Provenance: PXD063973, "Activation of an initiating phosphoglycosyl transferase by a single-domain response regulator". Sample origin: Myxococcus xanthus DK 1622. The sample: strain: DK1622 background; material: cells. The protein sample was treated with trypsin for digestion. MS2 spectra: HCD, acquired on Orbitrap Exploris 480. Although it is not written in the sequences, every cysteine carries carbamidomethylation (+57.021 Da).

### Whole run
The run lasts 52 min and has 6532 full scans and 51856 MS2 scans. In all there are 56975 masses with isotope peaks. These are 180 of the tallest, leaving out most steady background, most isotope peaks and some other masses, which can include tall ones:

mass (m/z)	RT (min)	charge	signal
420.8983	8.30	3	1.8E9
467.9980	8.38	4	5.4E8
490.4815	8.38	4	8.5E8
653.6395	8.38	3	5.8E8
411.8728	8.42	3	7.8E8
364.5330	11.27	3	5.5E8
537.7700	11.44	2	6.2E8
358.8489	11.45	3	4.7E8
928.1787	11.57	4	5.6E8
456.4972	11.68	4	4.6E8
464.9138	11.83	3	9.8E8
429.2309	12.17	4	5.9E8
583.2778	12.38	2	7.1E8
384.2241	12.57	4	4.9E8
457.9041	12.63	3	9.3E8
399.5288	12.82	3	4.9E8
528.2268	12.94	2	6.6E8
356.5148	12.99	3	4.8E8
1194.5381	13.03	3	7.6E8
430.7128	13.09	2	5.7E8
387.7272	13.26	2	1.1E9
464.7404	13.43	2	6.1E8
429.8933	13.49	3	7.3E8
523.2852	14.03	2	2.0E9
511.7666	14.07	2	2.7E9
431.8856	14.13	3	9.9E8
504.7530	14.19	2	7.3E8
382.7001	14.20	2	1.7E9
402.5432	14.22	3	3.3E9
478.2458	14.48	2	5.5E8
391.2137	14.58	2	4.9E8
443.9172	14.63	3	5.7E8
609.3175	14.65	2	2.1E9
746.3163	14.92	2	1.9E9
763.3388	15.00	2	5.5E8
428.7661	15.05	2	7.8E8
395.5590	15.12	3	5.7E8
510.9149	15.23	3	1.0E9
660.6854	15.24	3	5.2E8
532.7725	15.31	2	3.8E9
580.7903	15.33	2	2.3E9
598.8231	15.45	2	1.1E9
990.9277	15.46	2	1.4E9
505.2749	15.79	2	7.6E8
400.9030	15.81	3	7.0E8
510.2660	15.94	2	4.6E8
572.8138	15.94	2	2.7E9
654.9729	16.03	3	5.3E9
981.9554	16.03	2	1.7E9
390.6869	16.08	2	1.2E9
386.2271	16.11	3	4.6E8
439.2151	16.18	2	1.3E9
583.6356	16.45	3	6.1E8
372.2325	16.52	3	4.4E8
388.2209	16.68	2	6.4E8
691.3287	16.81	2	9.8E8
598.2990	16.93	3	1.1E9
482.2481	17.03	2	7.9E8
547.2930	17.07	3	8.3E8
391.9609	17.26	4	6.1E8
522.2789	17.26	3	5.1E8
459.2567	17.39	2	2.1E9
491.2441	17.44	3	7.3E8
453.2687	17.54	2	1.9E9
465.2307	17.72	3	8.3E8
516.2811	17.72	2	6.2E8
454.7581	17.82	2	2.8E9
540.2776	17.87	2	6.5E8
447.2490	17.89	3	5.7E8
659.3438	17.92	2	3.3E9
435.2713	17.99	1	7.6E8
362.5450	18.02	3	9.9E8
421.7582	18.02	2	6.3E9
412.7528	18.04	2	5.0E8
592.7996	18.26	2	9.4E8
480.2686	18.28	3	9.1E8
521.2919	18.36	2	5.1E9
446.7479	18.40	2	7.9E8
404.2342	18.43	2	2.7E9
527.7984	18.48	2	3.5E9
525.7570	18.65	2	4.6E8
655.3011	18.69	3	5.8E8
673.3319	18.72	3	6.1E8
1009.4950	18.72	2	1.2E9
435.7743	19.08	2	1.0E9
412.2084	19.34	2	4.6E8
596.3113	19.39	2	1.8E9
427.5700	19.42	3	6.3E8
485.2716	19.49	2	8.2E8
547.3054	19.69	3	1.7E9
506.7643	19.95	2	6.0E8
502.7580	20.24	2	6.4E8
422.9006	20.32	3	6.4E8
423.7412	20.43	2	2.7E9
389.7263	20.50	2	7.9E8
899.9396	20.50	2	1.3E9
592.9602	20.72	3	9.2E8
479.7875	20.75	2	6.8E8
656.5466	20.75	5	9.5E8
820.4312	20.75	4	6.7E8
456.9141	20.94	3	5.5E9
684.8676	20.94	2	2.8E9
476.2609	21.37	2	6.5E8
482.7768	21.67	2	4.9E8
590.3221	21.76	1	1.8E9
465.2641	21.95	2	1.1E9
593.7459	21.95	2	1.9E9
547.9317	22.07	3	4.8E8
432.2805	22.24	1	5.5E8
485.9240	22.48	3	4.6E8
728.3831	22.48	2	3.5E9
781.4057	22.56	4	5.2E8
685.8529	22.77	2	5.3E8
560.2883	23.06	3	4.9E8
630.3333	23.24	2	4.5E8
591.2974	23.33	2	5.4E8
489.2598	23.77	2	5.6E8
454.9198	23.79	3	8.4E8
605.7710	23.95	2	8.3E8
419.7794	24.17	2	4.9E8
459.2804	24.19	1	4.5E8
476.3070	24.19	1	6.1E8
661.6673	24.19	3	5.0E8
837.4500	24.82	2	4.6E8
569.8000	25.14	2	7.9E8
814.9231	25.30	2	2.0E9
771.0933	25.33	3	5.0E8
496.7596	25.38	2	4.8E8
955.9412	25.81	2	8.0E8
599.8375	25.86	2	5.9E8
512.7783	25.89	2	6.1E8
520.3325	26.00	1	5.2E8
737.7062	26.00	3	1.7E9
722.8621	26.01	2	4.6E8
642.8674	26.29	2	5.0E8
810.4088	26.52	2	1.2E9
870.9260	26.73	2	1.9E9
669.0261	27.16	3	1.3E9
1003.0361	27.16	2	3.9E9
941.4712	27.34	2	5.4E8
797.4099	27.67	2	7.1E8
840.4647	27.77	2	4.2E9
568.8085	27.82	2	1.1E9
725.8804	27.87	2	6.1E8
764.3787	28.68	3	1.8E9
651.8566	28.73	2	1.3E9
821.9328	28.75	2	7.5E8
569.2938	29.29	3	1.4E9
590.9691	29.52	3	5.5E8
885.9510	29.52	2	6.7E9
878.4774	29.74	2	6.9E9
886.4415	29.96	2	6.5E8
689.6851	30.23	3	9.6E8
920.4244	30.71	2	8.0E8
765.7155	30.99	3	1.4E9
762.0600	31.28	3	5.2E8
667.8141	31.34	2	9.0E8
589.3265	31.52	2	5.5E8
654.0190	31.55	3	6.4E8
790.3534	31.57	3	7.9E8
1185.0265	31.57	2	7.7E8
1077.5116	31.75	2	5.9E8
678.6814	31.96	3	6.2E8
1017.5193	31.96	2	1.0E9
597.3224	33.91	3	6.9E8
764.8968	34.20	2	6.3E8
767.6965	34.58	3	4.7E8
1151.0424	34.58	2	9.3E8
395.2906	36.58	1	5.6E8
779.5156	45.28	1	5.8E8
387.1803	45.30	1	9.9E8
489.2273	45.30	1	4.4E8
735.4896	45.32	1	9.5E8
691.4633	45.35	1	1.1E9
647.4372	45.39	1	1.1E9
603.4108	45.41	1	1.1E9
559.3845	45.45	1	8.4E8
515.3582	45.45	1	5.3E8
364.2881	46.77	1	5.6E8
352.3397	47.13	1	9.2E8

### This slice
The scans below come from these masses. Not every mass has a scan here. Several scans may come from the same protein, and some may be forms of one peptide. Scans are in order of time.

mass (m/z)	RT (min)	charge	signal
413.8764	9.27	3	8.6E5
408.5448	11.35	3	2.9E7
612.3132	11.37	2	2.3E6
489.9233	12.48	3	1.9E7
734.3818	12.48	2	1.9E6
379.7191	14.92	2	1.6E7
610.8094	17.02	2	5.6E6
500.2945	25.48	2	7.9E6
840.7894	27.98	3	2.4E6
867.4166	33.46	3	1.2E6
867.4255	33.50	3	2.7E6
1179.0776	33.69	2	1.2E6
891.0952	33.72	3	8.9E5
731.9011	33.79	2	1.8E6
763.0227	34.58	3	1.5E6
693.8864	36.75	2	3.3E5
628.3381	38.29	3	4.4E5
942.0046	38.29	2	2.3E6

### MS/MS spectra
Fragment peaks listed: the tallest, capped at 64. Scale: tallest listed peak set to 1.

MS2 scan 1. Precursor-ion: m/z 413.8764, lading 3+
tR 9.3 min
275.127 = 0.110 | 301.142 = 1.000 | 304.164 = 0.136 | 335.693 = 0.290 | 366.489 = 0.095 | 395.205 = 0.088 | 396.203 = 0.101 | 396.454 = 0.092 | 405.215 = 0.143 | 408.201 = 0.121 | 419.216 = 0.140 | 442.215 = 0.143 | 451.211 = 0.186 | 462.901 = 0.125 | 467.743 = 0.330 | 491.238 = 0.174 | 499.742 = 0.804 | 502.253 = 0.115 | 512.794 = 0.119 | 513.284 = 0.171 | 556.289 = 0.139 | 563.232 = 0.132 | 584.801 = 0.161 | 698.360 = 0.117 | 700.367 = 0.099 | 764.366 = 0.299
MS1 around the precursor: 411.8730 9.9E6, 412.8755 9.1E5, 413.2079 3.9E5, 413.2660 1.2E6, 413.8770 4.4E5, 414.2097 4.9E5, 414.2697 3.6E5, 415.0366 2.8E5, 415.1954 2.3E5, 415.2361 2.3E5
Putative peptide: AGIPHSSPQM[+15.9949]AK (confidence 90%)
Source protein: 5'-nucleotidase family protein (MXAN_2470, Q1D9I3)
Assignments: 408.20 [precursor-NH3³⁺]; 419.22 [y8-CH4SO²⁺]; 442.22 [y8-H2O²⁺]; 451.21 [y8²⁺]; 467.74 [y9-CH4SO²⁺]; 491.24 [y9-NH3²⁺]; 499.74 [y9²⁺]; 556.29 [y10²⁺]; 584.80 [y11²⁺]; 700.37 [y7-CH4SO]; 764.37 [y7]

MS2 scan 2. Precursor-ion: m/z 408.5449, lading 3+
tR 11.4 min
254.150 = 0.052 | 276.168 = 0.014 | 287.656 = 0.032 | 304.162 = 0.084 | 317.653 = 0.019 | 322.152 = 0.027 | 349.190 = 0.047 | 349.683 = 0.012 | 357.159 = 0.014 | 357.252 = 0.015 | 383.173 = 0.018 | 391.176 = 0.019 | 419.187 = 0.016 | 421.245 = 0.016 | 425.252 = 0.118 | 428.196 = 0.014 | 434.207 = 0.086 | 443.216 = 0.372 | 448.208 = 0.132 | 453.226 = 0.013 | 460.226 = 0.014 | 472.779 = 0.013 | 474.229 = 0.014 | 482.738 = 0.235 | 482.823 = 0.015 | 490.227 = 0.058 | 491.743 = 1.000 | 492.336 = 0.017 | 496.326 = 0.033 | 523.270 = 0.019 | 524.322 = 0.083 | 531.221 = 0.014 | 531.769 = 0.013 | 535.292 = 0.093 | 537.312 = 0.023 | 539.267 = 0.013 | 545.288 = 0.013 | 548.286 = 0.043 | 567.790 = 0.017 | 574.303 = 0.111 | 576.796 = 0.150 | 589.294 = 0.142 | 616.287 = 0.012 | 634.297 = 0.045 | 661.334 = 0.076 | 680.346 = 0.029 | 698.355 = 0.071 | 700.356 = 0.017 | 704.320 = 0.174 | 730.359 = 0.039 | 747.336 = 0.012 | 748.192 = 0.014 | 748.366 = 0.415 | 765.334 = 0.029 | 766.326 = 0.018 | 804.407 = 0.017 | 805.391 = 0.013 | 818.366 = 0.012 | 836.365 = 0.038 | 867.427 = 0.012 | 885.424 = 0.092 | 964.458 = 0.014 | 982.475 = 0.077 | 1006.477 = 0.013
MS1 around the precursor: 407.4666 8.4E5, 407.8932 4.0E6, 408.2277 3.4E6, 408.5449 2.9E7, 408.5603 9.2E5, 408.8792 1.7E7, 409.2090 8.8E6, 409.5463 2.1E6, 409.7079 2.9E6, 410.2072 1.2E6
Relative to scan 1, this peptide measures about 15.99 Da lighter. Shifted by that mass, divided by the ion's charge: that scan's y7 to 748.37, y8²⁺ to 443.22, y9²⁺ to 491.74, y10²⁺ to 548.29, y11²⁺ to 576.80.
Putative peptide: AGIPHSSPQMAK (confidence 99%)
Source protein: 5'-nucleotidase family protein (MXAN_2470, Q1D9I3)
Assignments: 287.66 [y5²⁺]; 322.15 [internal PHS]; 349.19 [y3]; 357.16 [internal PQM]; 428.20 [internal PQMA]; 434.21 [y8-H2O²⁺]; 443.22 [y8²⁺]; 460.23 [y4-NH3]; 482.74 [y9-H2O²⁺]; 491.74 [y9²⁺]; 545.29 [b6-H2O]; 548.29 [y10²⁺]; 567.79 [y11-H2O²⁺]; 574.30 [y5]; 576.80 [y11²⁺]; 634.30 [internal PHSSPQ]; 661.33 [y6]; 730.36 [y7-H2O]; 748.37 [y7]; 885.42 [y8]; 964.46 [y9-H2O]; 982.48 [y9]; 1006.48 [b10]

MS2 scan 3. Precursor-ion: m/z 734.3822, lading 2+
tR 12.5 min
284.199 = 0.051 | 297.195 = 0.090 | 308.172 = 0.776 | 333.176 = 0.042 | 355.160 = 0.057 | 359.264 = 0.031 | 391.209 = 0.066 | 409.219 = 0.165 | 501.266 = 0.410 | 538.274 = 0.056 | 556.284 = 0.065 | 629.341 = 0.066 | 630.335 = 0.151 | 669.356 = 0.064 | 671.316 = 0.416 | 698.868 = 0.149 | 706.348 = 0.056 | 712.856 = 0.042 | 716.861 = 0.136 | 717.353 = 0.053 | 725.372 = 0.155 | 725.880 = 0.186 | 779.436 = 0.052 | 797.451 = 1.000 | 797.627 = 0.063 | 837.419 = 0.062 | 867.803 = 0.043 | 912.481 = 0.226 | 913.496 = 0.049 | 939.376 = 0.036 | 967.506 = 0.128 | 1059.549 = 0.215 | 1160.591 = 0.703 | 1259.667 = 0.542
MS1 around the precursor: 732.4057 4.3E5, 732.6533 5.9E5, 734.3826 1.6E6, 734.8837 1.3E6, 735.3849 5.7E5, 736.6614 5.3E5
Putative peptide: AHVTFDPAKPAGEK (confidence 99%)
Source protein: 5'-nucleotidase family protein (MXAN_2470, Q1D9I3)
Assignments: 308.17 [b3]; 333.18 [y3]; 355.16 [internal PAGE]; 391.21 [b4-H2O]; 409.22 [b4]; 501.27 [y5]; 538.27 [b5-H2O]; 556.28 [b5]; 630.34 [y12²⁺]; 671.32 [b6]; 698.87 [y13²⁺]; 725.37 [precursor-H2O²⁺]; 725.88 [precursor-NH3²⁺]; 779.44 [y8-H2O]; 797.45 [y8]; 912.48 [y9]; 967.51 [b9]; 1059.55 [y10]; 1160.59 [y11]; 1259.67 [y12]

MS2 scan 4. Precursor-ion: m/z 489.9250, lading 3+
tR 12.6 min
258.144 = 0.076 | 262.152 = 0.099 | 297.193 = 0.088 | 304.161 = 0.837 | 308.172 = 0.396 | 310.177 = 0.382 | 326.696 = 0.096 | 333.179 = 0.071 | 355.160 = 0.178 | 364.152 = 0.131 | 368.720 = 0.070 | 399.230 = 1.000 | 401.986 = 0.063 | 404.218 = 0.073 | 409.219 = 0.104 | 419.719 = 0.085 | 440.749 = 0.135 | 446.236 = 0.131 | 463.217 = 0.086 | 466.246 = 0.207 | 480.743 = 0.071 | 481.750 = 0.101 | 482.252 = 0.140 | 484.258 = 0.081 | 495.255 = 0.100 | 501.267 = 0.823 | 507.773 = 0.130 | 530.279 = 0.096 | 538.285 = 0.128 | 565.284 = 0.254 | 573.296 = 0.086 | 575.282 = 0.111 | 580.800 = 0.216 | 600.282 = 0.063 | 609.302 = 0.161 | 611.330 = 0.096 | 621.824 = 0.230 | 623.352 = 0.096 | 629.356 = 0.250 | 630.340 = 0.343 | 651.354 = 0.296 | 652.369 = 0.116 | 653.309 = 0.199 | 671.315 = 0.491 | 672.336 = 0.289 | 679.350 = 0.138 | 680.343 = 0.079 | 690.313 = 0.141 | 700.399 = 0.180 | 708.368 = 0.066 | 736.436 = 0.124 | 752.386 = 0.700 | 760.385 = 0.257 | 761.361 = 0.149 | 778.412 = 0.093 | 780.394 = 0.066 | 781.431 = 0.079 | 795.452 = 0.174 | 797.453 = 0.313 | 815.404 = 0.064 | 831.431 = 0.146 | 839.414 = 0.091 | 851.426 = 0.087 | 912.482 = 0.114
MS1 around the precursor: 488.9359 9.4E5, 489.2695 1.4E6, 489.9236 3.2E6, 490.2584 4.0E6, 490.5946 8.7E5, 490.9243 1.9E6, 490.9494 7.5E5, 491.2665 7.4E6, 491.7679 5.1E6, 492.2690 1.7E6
The same neutral mass as scan 3, at another charge and at about the same time. Shared peaks include that scan's b3, b4, b6, y3, y5, y8, y9 and y12²⁺.
Putative peptide: AHVTFDPAKPAGEK (confidence 99%)
Source protein: 5'-nucleotidase family protein (MXAN_2470, Q1D9I3)
Assignments: 258.14 [y2-H2O]; 297.19 [internal PAK]; 308.17 [b3]; 333.18 [y3]; 355.16 [internal PAGE]; 364.15 [internal TFD]; 399.23 [y8²⁺]; 404.22 [y4]; 409.22 [b4]; 463.22 [internal VTFD]; 466.25 [y13³⁺]; 484.26 [b9²⁺]; 501.27 [y5]; 530.28 [y10²⁺]; 538.29 [b5-H2O]; 580.80 [y11²⁺]; 621.82 [y12-NH3²⁺]; 629.36 [y6]; 630.34 [y12²⁺]; 653.31 [b6-H2O]; 671.32 [b6]; 700.40 [y7]; 797.45 [y8]; 839.41 [b8]; 912.48 [y9]

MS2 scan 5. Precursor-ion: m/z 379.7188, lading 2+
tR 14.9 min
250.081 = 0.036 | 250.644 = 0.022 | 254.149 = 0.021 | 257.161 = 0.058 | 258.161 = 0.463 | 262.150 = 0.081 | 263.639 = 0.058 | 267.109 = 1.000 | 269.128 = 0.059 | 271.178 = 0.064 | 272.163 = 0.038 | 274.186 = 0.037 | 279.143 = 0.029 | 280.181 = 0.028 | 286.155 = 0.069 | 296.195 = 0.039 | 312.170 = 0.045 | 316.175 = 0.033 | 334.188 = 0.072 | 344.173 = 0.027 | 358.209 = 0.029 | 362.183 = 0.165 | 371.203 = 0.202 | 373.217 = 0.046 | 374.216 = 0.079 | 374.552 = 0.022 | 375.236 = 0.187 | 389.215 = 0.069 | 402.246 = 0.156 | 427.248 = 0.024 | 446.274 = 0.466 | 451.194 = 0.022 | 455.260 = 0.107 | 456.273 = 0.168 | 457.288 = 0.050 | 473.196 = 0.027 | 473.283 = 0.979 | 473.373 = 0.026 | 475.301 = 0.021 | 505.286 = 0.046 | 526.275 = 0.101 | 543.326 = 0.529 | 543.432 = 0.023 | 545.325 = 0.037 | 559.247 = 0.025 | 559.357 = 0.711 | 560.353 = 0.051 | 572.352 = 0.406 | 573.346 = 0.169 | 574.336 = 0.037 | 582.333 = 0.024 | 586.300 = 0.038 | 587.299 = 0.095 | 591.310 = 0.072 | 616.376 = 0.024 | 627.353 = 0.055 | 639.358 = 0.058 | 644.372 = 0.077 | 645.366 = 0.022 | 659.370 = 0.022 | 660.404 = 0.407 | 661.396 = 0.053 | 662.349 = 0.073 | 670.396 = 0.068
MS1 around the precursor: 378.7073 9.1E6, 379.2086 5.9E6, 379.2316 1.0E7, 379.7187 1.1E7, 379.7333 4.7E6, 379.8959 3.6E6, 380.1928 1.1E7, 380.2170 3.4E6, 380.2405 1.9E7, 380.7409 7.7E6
Putative peptide: WVAGAVR (confidence 85%)
Source protein: 5'-nucleotidase family protein (MXAN_2470, Q1D9I3)
Assignments: 257.16 [y2-NH3]; 258.16 [a2]; 274.19 [y2]; 286.16 [b2]; 371.20 [precursor-NH3²⁺]; 402.25 [y4]; 473.28 [y5]; 572.35 [y6]

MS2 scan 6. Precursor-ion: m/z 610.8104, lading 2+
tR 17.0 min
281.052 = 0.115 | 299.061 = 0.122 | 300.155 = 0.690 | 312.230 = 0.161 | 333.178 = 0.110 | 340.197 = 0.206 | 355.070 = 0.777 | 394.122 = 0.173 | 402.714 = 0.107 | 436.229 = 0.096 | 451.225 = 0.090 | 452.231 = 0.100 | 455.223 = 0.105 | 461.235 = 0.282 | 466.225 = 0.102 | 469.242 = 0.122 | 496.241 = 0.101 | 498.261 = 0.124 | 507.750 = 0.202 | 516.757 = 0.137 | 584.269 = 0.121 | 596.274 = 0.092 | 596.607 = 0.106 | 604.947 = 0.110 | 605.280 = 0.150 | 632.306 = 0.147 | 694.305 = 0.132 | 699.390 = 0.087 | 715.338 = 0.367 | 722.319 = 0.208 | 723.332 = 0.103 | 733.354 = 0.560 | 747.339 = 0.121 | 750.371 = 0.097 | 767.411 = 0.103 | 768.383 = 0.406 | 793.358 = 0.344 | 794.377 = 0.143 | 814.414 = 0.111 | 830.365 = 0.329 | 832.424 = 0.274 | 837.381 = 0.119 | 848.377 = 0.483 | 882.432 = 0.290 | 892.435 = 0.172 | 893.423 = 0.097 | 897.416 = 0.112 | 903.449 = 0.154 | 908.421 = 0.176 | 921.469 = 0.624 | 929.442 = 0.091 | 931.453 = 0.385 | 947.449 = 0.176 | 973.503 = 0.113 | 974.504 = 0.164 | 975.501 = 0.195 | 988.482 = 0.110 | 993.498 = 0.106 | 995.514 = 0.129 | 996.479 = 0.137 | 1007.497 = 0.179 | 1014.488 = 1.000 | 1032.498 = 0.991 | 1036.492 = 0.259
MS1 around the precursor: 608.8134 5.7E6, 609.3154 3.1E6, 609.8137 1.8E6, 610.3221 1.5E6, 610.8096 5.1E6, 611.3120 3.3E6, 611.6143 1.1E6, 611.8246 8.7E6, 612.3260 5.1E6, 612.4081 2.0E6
Putative peptide: ALDPNKEYTVA (confidence 99%)
Source protein: 5'-nucleotidase family protein (MXAN_2470, Q1D9I3)
Assignments: 300.16 [b3]; 340.20 [internal PNK]; 452.23 [y8-H2O²⁺]; 455.22 [internal DPNK]; 461.24 [y8²⁺]; 466.23 [b8²⁺]; 469.24 [internal PNKE]; 507.75 [b9-H2O²⁺]; 516.76 [b9²⁺]; 632.31 [internal PNKEY]; 733.35 [internal PNKEYT]; 750.37 [b7-H2O]; 768.38 [b7]; 903.45 [y8-H2O]; 921.47 [y8]; 931.45 [b8]; 1014.49 [b9-H2O]; 1032.50 [b9]; 1036.49 [y9]

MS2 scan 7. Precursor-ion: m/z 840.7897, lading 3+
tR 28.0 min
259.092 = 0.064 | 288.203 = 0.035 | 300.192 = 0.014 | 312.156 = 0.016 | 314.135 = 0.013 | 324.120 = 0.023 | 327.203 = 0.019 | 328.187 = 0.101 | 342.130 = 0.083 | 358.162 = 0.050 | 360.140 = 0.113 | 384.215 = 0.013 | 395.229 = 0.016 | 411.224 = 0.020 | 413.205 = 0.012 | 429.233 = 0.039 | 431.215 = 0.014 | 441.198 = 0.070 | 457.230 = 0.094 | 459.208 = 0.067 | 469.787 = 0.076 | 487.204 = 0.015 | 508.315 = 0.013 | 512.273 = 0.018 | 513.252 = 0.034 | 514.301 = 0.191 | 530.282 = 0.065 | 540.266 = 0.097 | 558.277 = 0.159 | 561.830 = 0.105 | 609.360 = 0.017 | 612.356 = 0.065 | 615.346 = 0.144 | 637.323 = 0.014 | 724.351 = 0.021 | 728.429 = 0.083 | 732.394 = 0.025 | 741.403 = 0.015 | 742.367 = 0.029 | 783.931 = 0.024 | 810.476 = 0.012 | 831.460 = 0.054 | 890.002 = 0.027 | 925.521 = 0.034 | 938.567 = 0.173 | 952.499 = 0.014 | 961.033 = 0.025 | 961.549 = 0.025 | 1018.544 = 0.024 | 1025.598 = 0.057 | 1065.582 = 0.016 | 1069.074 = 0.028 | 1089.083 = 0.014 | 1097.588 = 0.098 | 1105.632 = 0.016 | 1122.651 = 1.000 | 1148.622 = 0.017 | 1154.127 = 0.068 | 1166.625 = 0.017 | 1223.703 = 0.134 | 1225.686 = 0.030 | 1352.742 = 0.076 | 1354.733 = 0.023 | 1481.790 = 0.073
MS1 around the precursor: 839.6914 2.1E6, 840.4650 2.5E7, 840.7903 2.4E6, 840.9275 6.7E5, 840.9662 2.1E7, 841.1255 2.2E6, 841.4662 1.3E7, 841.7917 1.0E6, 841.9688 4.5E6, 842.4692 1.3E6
Putative peptide: NVLGTDAAVLNSGGIRGDLPAGPVTR (confidence 90%)
Source protein: 5'-nucleotidase family protein (MXAN_2470, Q1D9I3)
Assignments: 327.20 [b3]; 512.27 [y5-NH3]; 724.35 [b8-H2O]; 742.37 [b8]; 783.93 [y16²⁺]; 810.48 [y8]; 831.46 [y17-H2O²⁺]; 890.00 [y18²⁺]; 925.52 [y9]; 952.50 [b20-NH3²⁺]; 961.03 [y20²⁺]; 1018.54 [y21²⁺]; 1069.07 [y22²⁺]; 1089.08 [y23-NH3²⁺]; 1097.59 [y23²⁺]; 1154.13 [y24²⁺]
Apparently also in the isolation window: VVEETPSPILTPELR, charge 2, m/z 840.46; its peaks: 288.20 [y2]; 328.19 [b3]; 457.23 [b4]; 514.30 [y4]; 558.28 [b5]; 615.35 [y5]; 728.43 [y6]; 938.57 [y8]; 1025.60 [y9]; 1065.58 [b10]; 1122.65 [y10]; 1223.70 [y11]; 1352.74 [y12]; 1481.79 [y13]

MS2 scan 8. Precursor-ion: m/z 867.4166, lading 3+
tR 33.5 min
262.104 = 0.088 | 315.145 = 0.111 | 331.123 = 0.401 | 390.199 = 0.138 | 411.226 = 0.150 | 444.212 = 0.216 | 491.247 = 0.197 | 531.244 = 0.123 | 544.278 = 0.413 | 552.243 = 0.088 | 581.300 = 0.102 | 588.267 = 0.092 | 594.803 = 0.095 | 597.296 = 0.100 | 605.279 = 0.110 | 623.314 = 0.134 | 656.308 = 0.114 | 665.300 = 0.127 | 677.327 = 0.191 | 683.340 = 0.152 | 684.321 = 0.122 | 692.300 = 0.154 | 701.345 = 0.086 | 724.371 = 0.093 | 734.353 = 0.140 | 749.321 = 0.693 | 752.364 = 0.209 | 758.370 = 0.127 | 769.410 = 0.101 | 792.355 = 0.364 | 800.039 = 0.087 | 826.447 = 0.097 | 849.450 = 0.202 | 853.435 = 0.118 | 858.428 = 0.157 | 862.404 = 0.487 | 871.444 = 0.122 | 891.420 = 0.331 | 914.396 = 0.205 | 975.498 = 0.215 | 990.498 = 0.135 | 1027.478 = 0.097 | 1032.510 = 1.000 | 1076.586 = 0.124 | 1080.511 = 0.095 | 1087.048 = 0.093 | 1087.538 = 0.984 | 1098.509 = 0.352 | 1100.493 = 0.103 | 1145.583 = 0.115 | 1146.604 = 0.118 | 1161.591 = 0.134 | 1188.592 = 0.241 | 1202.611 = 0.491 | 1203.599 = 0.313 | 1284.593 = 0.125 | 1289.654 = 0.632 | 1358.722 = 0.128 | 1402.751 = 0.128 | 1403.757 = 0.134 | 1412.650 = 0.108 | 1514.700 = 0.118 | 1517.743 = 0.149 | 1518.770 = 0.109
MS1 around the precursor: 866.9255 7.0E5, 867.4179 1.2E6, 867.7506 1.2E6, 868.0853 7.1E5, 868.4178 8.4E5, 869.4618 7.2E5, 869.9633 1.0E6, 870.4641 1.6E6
Putative peptide: LAPEPTETGMAWQTPVVDWTKDQ (confidence 99%)
Source protein: 5'-nucleotidase family protein (MXAN_2470, Q1D9I3)
Assignments: 262.10 [y2]; 390.20 [y3]; 411.23 [b4]; 491.25 [y4]; 544.28 [y9²⁺]; 594.80 [y10²⁺]; 677.33 [y5]; 792.36 [y6]; 891.42 [y7]; 990.50 [y8]; 1027.48 [b10]; 1080.51 [b11-H2O]; 1087.54 [y9]; 1098.51 [b11]; 1188.59 [y10]; 1284.59 [b12]; 1412.65 [b13]

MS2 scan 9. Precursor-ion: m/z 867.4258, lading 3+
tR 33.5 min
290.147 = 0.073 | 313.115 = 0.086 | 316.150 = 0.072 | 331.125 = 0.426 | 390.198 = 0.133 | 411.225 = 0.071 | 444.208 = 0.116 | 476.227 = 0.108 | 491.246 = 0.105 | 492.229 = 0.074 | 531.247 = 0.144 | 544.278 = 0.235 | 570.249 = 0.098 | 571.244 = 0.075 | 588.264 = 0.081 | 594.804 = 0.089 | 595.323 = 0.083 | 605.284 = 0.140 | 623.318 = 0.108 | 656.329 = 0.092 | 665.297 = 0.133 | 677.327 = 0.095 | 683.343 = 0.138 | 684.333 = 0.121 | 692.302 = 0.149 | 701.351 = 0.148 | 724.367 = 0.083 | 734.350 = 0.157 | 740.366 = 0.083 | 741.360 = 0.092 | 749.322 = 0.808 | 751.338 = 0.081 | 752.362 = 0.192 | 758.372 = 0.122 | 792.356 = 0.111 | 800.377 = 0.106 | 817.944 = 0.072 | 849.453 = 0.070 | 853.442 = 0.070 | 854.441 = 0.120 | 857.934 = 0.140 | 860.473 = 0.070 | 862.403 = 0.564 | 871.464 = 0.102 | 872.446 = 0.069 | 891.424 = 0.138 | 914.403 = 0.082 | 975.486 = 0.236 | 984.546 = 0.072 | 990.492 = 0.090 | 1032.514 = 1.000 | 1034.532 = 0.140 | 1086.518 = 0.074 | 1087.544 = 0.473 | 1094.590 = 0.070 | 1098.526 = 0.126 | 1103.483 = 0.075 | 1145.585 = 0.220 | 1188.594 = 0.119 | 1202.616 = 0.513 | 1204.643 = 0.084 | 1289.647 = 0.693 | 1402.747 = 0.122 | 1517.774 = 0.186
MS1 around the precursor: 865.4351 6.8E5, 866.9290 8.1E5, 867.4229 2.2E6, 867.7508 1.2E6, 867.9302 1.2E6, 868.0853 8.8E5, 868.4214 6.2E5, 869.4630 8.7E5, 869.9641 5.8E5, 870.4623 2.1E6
Same precursor as scan 8 and at about the same time. Shared peaks include scan 8's y5, y6, y7, y8, y9, y9²⁺, y10 and y10²⁺.
Putative peptide: LAPEPTETGMAWQTPVVDWTKDQ (confidence 90%)
Source protein: 5'-nucleotidase family protein (MXAN_2470, Q1D9I3)
Assignments: 390.20 [y3]; 411.23 [b4]; 491.25 [y4]; 544.28 [y9²⁺]; 594.80 [y10²⁺]; 677.33 [y5]; 792.36 [y6]; 891.42 [y7]; 990.49 [y8]; 1086.52 [y19-H2O²⁺]; 1087.54 [y9]; 1098.53 [b11]; 1188.59 [y10]

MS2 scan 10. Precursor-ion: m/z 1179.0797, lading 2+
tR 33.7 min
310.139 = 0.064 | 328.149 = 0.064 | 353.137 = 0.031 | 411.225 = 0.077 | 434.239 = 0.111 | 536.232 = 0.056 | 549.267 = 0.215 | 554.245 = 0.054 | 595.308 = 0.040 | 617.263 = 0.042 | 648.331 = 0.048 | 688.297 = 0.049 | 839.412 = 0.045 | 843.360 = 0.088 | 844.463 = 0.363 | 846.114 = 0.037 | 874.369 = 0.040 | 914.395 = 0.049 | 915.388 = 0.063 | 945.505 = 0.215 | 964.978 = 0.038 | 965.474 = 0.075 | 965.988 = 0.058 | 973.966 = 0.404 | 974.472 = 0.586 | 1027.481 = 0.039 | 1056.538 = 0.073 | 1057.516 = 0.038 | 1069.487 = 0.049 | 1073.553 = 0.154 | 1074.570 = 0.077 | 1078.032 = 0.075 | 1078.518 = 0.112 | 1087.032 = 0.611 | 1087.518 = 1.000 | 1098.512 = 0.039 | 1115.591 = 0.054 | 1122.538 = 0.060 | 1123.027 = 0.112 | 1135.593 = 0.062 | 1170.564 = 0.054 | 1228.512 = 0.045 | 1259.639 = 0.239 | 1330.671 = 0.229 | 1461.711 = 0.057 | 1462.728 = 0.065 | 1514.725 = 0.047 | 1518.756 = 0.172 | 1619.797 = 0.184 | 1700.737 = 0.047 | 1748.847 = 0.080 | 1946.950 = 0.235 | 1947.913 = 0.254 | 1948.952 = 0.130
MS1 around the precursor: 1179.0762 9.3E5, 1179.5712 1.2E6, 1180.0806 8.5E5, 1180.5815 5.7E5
Against scan 8, this peptide measures about 243.08 Da lighter. The peaks in common include scan 8's b4, b10 and b11. Moved by the same mass: scan 8's y5 to 434.24 (y3 here), y6 to 549.27 (y4 here), y7 to 648.33 (y5 here), y9 to 844.46 (y7 here), y10 to 945.51 (y8 here).
Putative peptide: LAPEPTETGMAWQTPVVDWTK (confidence 99%)
Source protein: 5'-nucleotidase family protein (MXAN_2470, Q1D9I3)
Assignments: 310.14 [internal EPT-H2O]; 328.15 [internal EPT]; 411.23 [b4]; 434.24 [y3]; 549.27 [y4]; 554.25 [internal PEPTE]; 617.26 [internal PTETGM]; 648.33 [y5]; 839.41 [b8]; 844.46 [y7]; 945.51 [y8]; 964.98 [y17-H2O²⁺]; 965.47 [y17-NH3²⁺]; 973.97 [y17²⁺]; 974.47 [y17²⁺ M+1]; 1027.48 [b10]; 1056.54 [y9-NH3]; 1073.55 [y9]; 1078.03 [y19-H2O²⁺]; 1078.52 [y19-NH3²⁺]; 1087.03 [y19²⁺]; 1098.51 [b11]; 1122.54 [y20²⁺]; 1170.56 [precursor-NH3²⁺]; 1259.64 [y10]; 1330.67 [y11]; 1461.71 [y12]; 1518.76 [y13]; 1619.80 [y14]; 1748.85 [y15]; 1946.95 [y17]

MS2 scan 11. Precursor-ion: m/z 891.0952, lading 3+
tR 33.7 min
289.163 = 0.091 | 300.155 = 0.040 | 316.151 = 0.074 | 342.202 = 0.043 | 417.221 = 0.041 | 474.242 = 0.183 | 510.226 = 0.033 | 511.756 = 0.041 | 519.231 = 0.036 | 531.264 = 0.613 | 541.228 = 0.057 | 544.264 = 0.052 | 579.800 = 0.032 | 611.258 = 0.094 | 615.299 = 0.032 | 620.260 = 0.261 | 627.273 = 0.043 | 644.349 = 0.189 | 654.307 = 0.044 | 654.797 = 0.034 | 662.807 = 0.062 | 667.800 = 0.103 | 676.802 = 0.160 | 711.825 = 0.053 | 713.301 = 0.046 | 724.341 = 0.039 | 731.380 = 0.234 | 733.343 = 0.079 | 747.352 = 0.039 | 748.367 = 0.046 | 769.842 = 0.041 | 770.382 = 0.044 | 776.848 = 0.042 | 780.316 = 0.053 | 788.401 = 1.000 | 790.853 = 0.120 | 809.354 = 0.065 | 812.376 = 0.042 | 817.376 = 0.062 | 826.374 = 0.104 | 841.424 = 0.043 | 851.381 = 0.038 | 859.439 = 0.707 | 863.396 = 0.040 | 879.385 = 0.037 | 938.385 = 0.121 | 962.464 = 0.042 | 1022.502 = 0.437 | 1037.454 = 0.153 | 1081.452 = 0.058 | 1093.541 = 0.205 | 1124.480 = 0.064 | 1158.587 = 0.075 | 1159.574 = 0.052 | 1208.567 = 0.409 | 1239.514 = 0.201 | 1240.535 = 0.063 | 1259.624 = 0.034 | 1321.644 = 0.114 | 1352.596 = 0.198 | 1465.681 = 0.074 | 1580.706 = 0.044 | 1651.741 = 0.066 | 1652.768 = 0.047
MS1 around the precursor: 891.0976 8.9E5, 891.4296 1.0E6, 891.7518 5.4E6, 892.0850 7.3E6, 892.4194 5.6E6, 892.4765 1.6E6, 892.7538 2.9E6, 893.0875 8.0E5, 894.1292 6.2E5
Against scan 8, this peptide measures about 71.04 Da heavier. Shifted by that mass, divided by the ion's charge: scan 8's y5 to 748.37 (y6 here), y6 to 863.40 (y7 here), y7 to 962.46 (y8 here), y9 to 1158.59 (y10 here), y9²⁺ to 579.80 (y10²⁺ here).
Putative peptide: LAPEPTETGMAWQTPVVDWTKDQA (confidence 75%)
Source protein: 5'-nucleotidase family protein (MXAN_2470, Q1D9I3), if the peptide is right
Assignments: 531.26 [y9²⁺]; 579.80 [y10²⁺]; 748.37 [y6]; 863.40 [y7]; 962.46 [y8]; 1158.59 [y10]; 1259.62 [y11]

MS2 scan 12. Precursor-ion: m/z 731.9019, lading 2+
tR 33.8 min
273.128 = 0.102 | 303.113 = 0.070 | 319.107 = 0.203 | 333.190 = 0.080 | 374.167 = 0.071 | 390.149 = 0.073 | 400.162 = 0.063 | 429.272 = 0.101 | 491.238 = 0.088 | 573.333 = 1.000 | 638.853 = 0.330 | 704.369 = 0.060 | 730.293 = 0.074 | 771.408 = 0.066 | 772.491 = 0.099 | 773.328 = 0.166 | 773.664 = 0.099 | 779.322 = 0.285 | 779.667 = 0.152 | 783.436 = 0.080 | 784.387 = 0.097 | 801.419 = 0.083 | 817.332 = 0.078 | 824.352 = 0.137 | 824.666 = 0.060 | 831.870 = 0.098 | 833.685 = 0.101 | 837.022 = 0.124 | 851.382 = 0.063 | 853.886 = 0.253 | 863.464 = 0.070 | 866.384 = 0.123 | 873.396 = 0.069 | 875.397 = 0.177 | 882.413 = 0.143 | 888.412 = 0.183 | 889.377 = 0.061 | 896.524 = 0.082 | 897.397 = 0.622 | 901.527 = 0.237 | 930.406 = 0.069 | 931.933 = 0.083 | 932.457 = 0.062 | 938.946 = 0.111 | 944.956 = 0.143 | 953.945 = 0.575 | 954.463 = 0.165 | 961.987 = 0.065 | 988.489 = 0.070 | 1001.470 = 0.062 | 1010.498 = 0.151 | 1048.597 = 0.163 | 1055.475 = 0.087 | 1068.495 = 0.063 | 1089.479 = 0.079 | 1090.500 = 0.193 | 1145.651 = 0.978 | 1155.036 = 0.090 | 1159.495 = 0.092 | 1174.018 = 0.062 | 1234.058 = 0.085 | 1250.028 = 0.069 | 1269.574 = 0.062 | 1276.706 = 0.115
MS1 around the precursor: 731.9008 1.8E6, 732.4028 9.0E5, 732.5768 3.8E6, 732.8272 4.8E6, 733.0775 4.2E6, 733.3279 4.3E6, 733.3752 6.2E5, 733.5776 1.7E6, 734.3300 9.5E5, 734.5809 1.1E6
Putative peptide: SVMPFENSLLVVK (confidence 90%)
Source protein: 5'-nucleotidase family protein (MXAN_2470, Q1D9I3)
Assignments: 374.17 [internal PFE]; 573.33 [y10²⁺]; 638.85 [y11²⁺]; 772.49 [y7]; 901.53 [y8]; 1048.60 [y9]; 1145.65 [y10]; 1276.71 [y11]

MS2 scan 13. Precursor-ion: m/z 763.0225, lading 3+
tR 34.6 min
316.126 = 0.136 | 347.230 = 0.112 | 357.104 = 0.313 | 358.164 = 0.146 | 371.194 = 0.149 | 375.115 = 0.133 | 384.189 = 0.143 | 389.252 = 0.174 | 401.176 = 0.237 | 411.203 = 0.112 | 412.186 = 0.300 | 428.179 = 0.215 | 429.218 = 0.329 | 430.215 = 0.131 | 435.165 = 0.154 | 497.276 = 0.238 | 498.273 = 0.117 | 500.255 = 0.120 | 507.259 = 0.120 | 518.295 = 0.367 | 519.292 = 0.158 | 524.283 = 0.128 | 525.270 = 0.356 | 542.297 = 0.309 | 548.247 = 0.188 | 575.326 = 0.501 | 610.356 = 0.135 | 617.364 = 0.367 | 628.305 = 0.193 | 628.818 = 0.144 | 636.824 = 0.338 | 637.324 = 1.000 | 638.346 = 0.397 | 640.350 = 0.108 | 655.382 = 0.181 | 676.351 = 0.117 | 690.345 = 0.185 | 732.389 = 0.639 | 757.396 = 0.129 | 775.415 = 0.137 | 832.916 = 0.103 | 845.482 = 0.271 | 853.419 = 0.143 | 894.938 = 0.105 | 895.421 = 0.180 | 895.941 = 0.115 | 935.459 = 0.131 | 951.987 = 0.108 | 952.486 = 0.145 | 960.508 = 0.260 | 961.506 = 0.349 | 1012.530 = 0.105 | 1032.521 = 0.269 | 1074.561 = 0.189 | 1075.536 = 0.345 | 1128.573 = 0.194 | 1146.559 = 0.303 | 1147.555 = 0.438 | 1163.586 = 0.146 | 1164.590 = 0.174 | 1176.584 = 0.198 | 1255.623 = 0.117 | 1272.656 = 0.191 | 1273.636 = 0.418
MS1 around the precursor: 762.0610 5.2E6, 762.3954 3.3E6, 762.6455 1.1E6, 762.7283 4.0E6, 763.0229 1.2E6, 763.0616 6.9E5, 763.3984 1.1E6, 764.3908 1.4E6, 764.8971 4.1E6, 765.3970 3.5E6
Putative peptide: not identified
A peptide near this m/z would explain some peaks: SGGNLLLLDEPTNDLDVETLR, charge 3, m/z 762.06; its peaks: 316.13 [b4]; 389.25 [y3]; 518.30 [y4]; 542.30 [b6]; 617.36 [y5]; 655.38 [b7]; 732.39 [y6]; 1012.53 [b10]

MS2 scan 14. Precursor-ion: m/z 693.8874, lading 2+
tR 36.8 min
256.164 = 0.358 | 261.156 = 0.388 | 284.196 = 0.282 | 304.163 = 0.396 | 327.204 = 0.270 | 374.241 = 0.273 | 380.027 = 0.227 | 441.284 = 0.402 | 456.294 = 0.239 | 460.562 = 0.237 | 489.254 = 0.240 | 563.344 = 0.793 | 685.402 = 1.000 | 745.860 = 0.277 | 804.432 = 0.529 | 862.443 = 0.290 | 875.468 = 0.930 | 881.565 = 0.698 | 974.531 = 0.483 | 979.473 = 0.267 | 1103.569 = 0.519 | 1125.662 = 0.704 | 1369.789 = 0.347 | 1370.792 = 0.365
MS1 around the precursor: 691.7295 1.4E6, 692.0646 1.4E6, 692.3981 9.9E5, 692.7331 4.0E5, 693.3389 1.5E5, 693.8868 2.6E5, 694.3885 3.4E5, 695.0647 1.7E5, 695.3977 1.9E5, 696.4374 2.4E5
Putative peptide: GILEVADMLAINK (confidence 99%)
Source protein: LAO/AO transport system ATPase (MXAN_2262, Q1DA40)
Assignments: 261.16 [y2]; 284.20 [b3]; 374.24 [y3]; 804.43 [y7]; 875.47 [y8]; 974.53 [y9]; 1103.57 [y10]

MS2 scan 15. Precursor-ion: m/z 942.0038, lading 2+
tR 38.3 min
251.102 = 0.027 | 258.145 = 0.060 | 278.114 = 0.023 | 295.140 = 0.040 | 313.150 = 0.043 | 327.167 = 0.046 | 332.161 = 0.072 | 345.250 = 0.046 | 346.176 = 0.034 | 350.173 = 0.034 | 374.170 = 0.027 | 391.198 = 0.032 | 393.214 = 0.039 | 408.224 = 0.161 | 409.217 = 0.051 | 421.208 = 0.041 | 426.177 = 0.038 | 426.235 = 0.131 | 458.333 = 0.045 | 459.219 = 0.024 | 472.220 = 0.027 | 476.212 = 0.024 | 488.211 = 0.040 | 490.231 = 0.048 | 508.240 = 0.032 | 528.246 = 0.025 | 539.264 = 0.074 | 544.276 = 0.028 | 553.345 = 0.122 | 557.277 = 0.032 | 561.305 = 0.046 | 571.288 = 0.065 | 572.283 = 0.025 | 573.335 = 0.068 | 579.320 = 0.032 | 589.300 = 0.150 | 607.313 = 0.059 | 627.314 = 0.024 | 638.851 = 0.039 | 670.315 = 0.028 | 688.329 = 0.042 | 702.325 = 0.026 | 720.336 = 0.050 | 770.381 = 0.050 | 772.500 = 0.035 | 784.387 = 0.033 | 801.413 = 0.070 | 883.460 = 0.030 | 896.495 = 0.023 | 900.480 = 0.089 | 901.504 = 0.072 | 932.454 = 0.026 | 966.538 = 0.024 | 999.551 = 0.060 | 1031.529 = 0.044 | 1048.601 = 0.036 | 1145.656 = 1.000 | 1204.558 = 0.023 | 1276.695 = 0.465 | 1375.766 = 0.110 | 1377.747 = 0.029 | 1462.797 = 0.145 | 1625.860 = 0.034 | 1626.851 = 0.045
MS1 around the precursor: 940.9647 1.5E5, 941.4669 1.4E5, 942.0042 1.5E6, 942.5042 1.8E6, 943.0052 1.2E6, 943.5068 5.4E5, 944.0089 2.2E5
Relative to scan 12, the neutral mass is about 420.20 Da heavier. Recurring here: scan 12's y9, y10, y10²⁺, y11 and y11²⁺.
Putative peptide: GSIYSVMPFENSLLVVK (confidence 99%)
Source protein: 5'-nucleotidase family protein (MXAN_2470, Q1D9I3)
Assignments: 251.10 [internal YS]; 258.15 [b3]; 332.16 [internal YSV-H2O]; 345.25 [y3]; 350.17 [internal YSV]; 374.17 [internal PFE]; 393.21 [a4]; 421.21 [b4]; 458.33 [y4]; 488.21 [internal PFEN]; 490.23 [b5-H2O]; 508.24 [b5]; 573.34 [y10²⁺]; 589.30 [b6-H2O]; 607.31 [b6]; 638.85 [y11²⁺]; 688.33 [internal PFENSL]; 720.34 [b7-H2O]; 1048.60 [y9]; 1145.66 [y10]; 1276.70 [y11]; 1375.77 [y12]; 1462.80 [y13]; 1625.86 [y14]; 1626.85 [y14 M+1]

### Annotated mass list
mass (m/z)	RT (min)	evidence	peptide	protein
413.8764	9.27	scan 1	AGIPHSSPQM[+15.9949]AK	5'-nucleotidase family protein (Q1D9I3)
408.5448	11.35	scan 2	AGIPHSSPQMAK	5'-nucleotidase family protein (Q1D9I3)
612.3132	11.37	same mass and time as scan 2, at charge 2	AGIPHSSPQMAK	5'-nucleotidase family protein (Q1D9I3)
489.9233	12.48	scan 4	AHVTFDPAKPAGEK	5'-nucleotidase family protein (Q1D9I3)
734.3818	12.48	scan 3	AHVTFDPAKPAGEK	5'-nucleotidase family protein (Q1D9I3)
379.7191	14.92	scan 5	WVAGAVR	5'-nucleotidase family protein (Q1D9I3)
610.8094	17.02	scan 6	ALDPNKEYTVA	5'-nucleotidase family protein (Q1D9I3)
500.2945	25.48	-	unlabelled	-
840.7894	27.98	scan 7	NVLGTDAAVLNSGGIRGDLPAGPVTR	5'-nucleotidase family protein (Q1D9I3)
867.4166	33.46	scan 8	LAPEPTETGMAWQTPVVDWTKDQ	5'-nucleotidase family protein (Q1D9I3)
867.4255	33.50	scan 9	LAPEPTETGMAWQTPVVDWTKDQ	5'-nucleotidase family protein (Q1D9I3)
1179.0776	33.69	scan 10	LAPEPTETGMAWQTPVVDWTK	5'-nucleotidase family protein (Q1D9I3)
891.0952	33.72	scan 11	LAPEPTETGMAWQTPVVDWTKDQA (uncertain)	5'-nucleotidase family protein (Q1D9I3), if the peptide is right
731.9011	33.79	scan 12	SVMPFENSLLVVK	5'-nucleotidase family protein (Q1D9I3)
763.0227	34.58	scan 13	unlabelled	-
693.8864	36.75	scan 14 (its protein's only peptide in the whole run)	GILEVADMLAINK	LAO/AO transport system ATPase (Q1DA40) (rests on one peptide)
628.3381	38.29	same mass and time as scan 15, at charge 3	GSIYSVMPFENSLLVVK	5'-nucleotidase family protein (Q1D9I3)
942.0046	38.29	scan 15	GSIYSVMPFENSLLVVK	5'-nucleotidase family protein (Q1D9I3)

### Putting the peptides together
- Scans 1, 2, 3, 4, 5, 6, 7, 8, 9, 10, 12 and 15: 9 peptides of 5'-nucleotidase family protein (MXAN_2470, Q1D9I3). These scans cover residues 298-311, 355-416, 451-461 and 478-500 of its 513 residues. Scan 11 may belong here too.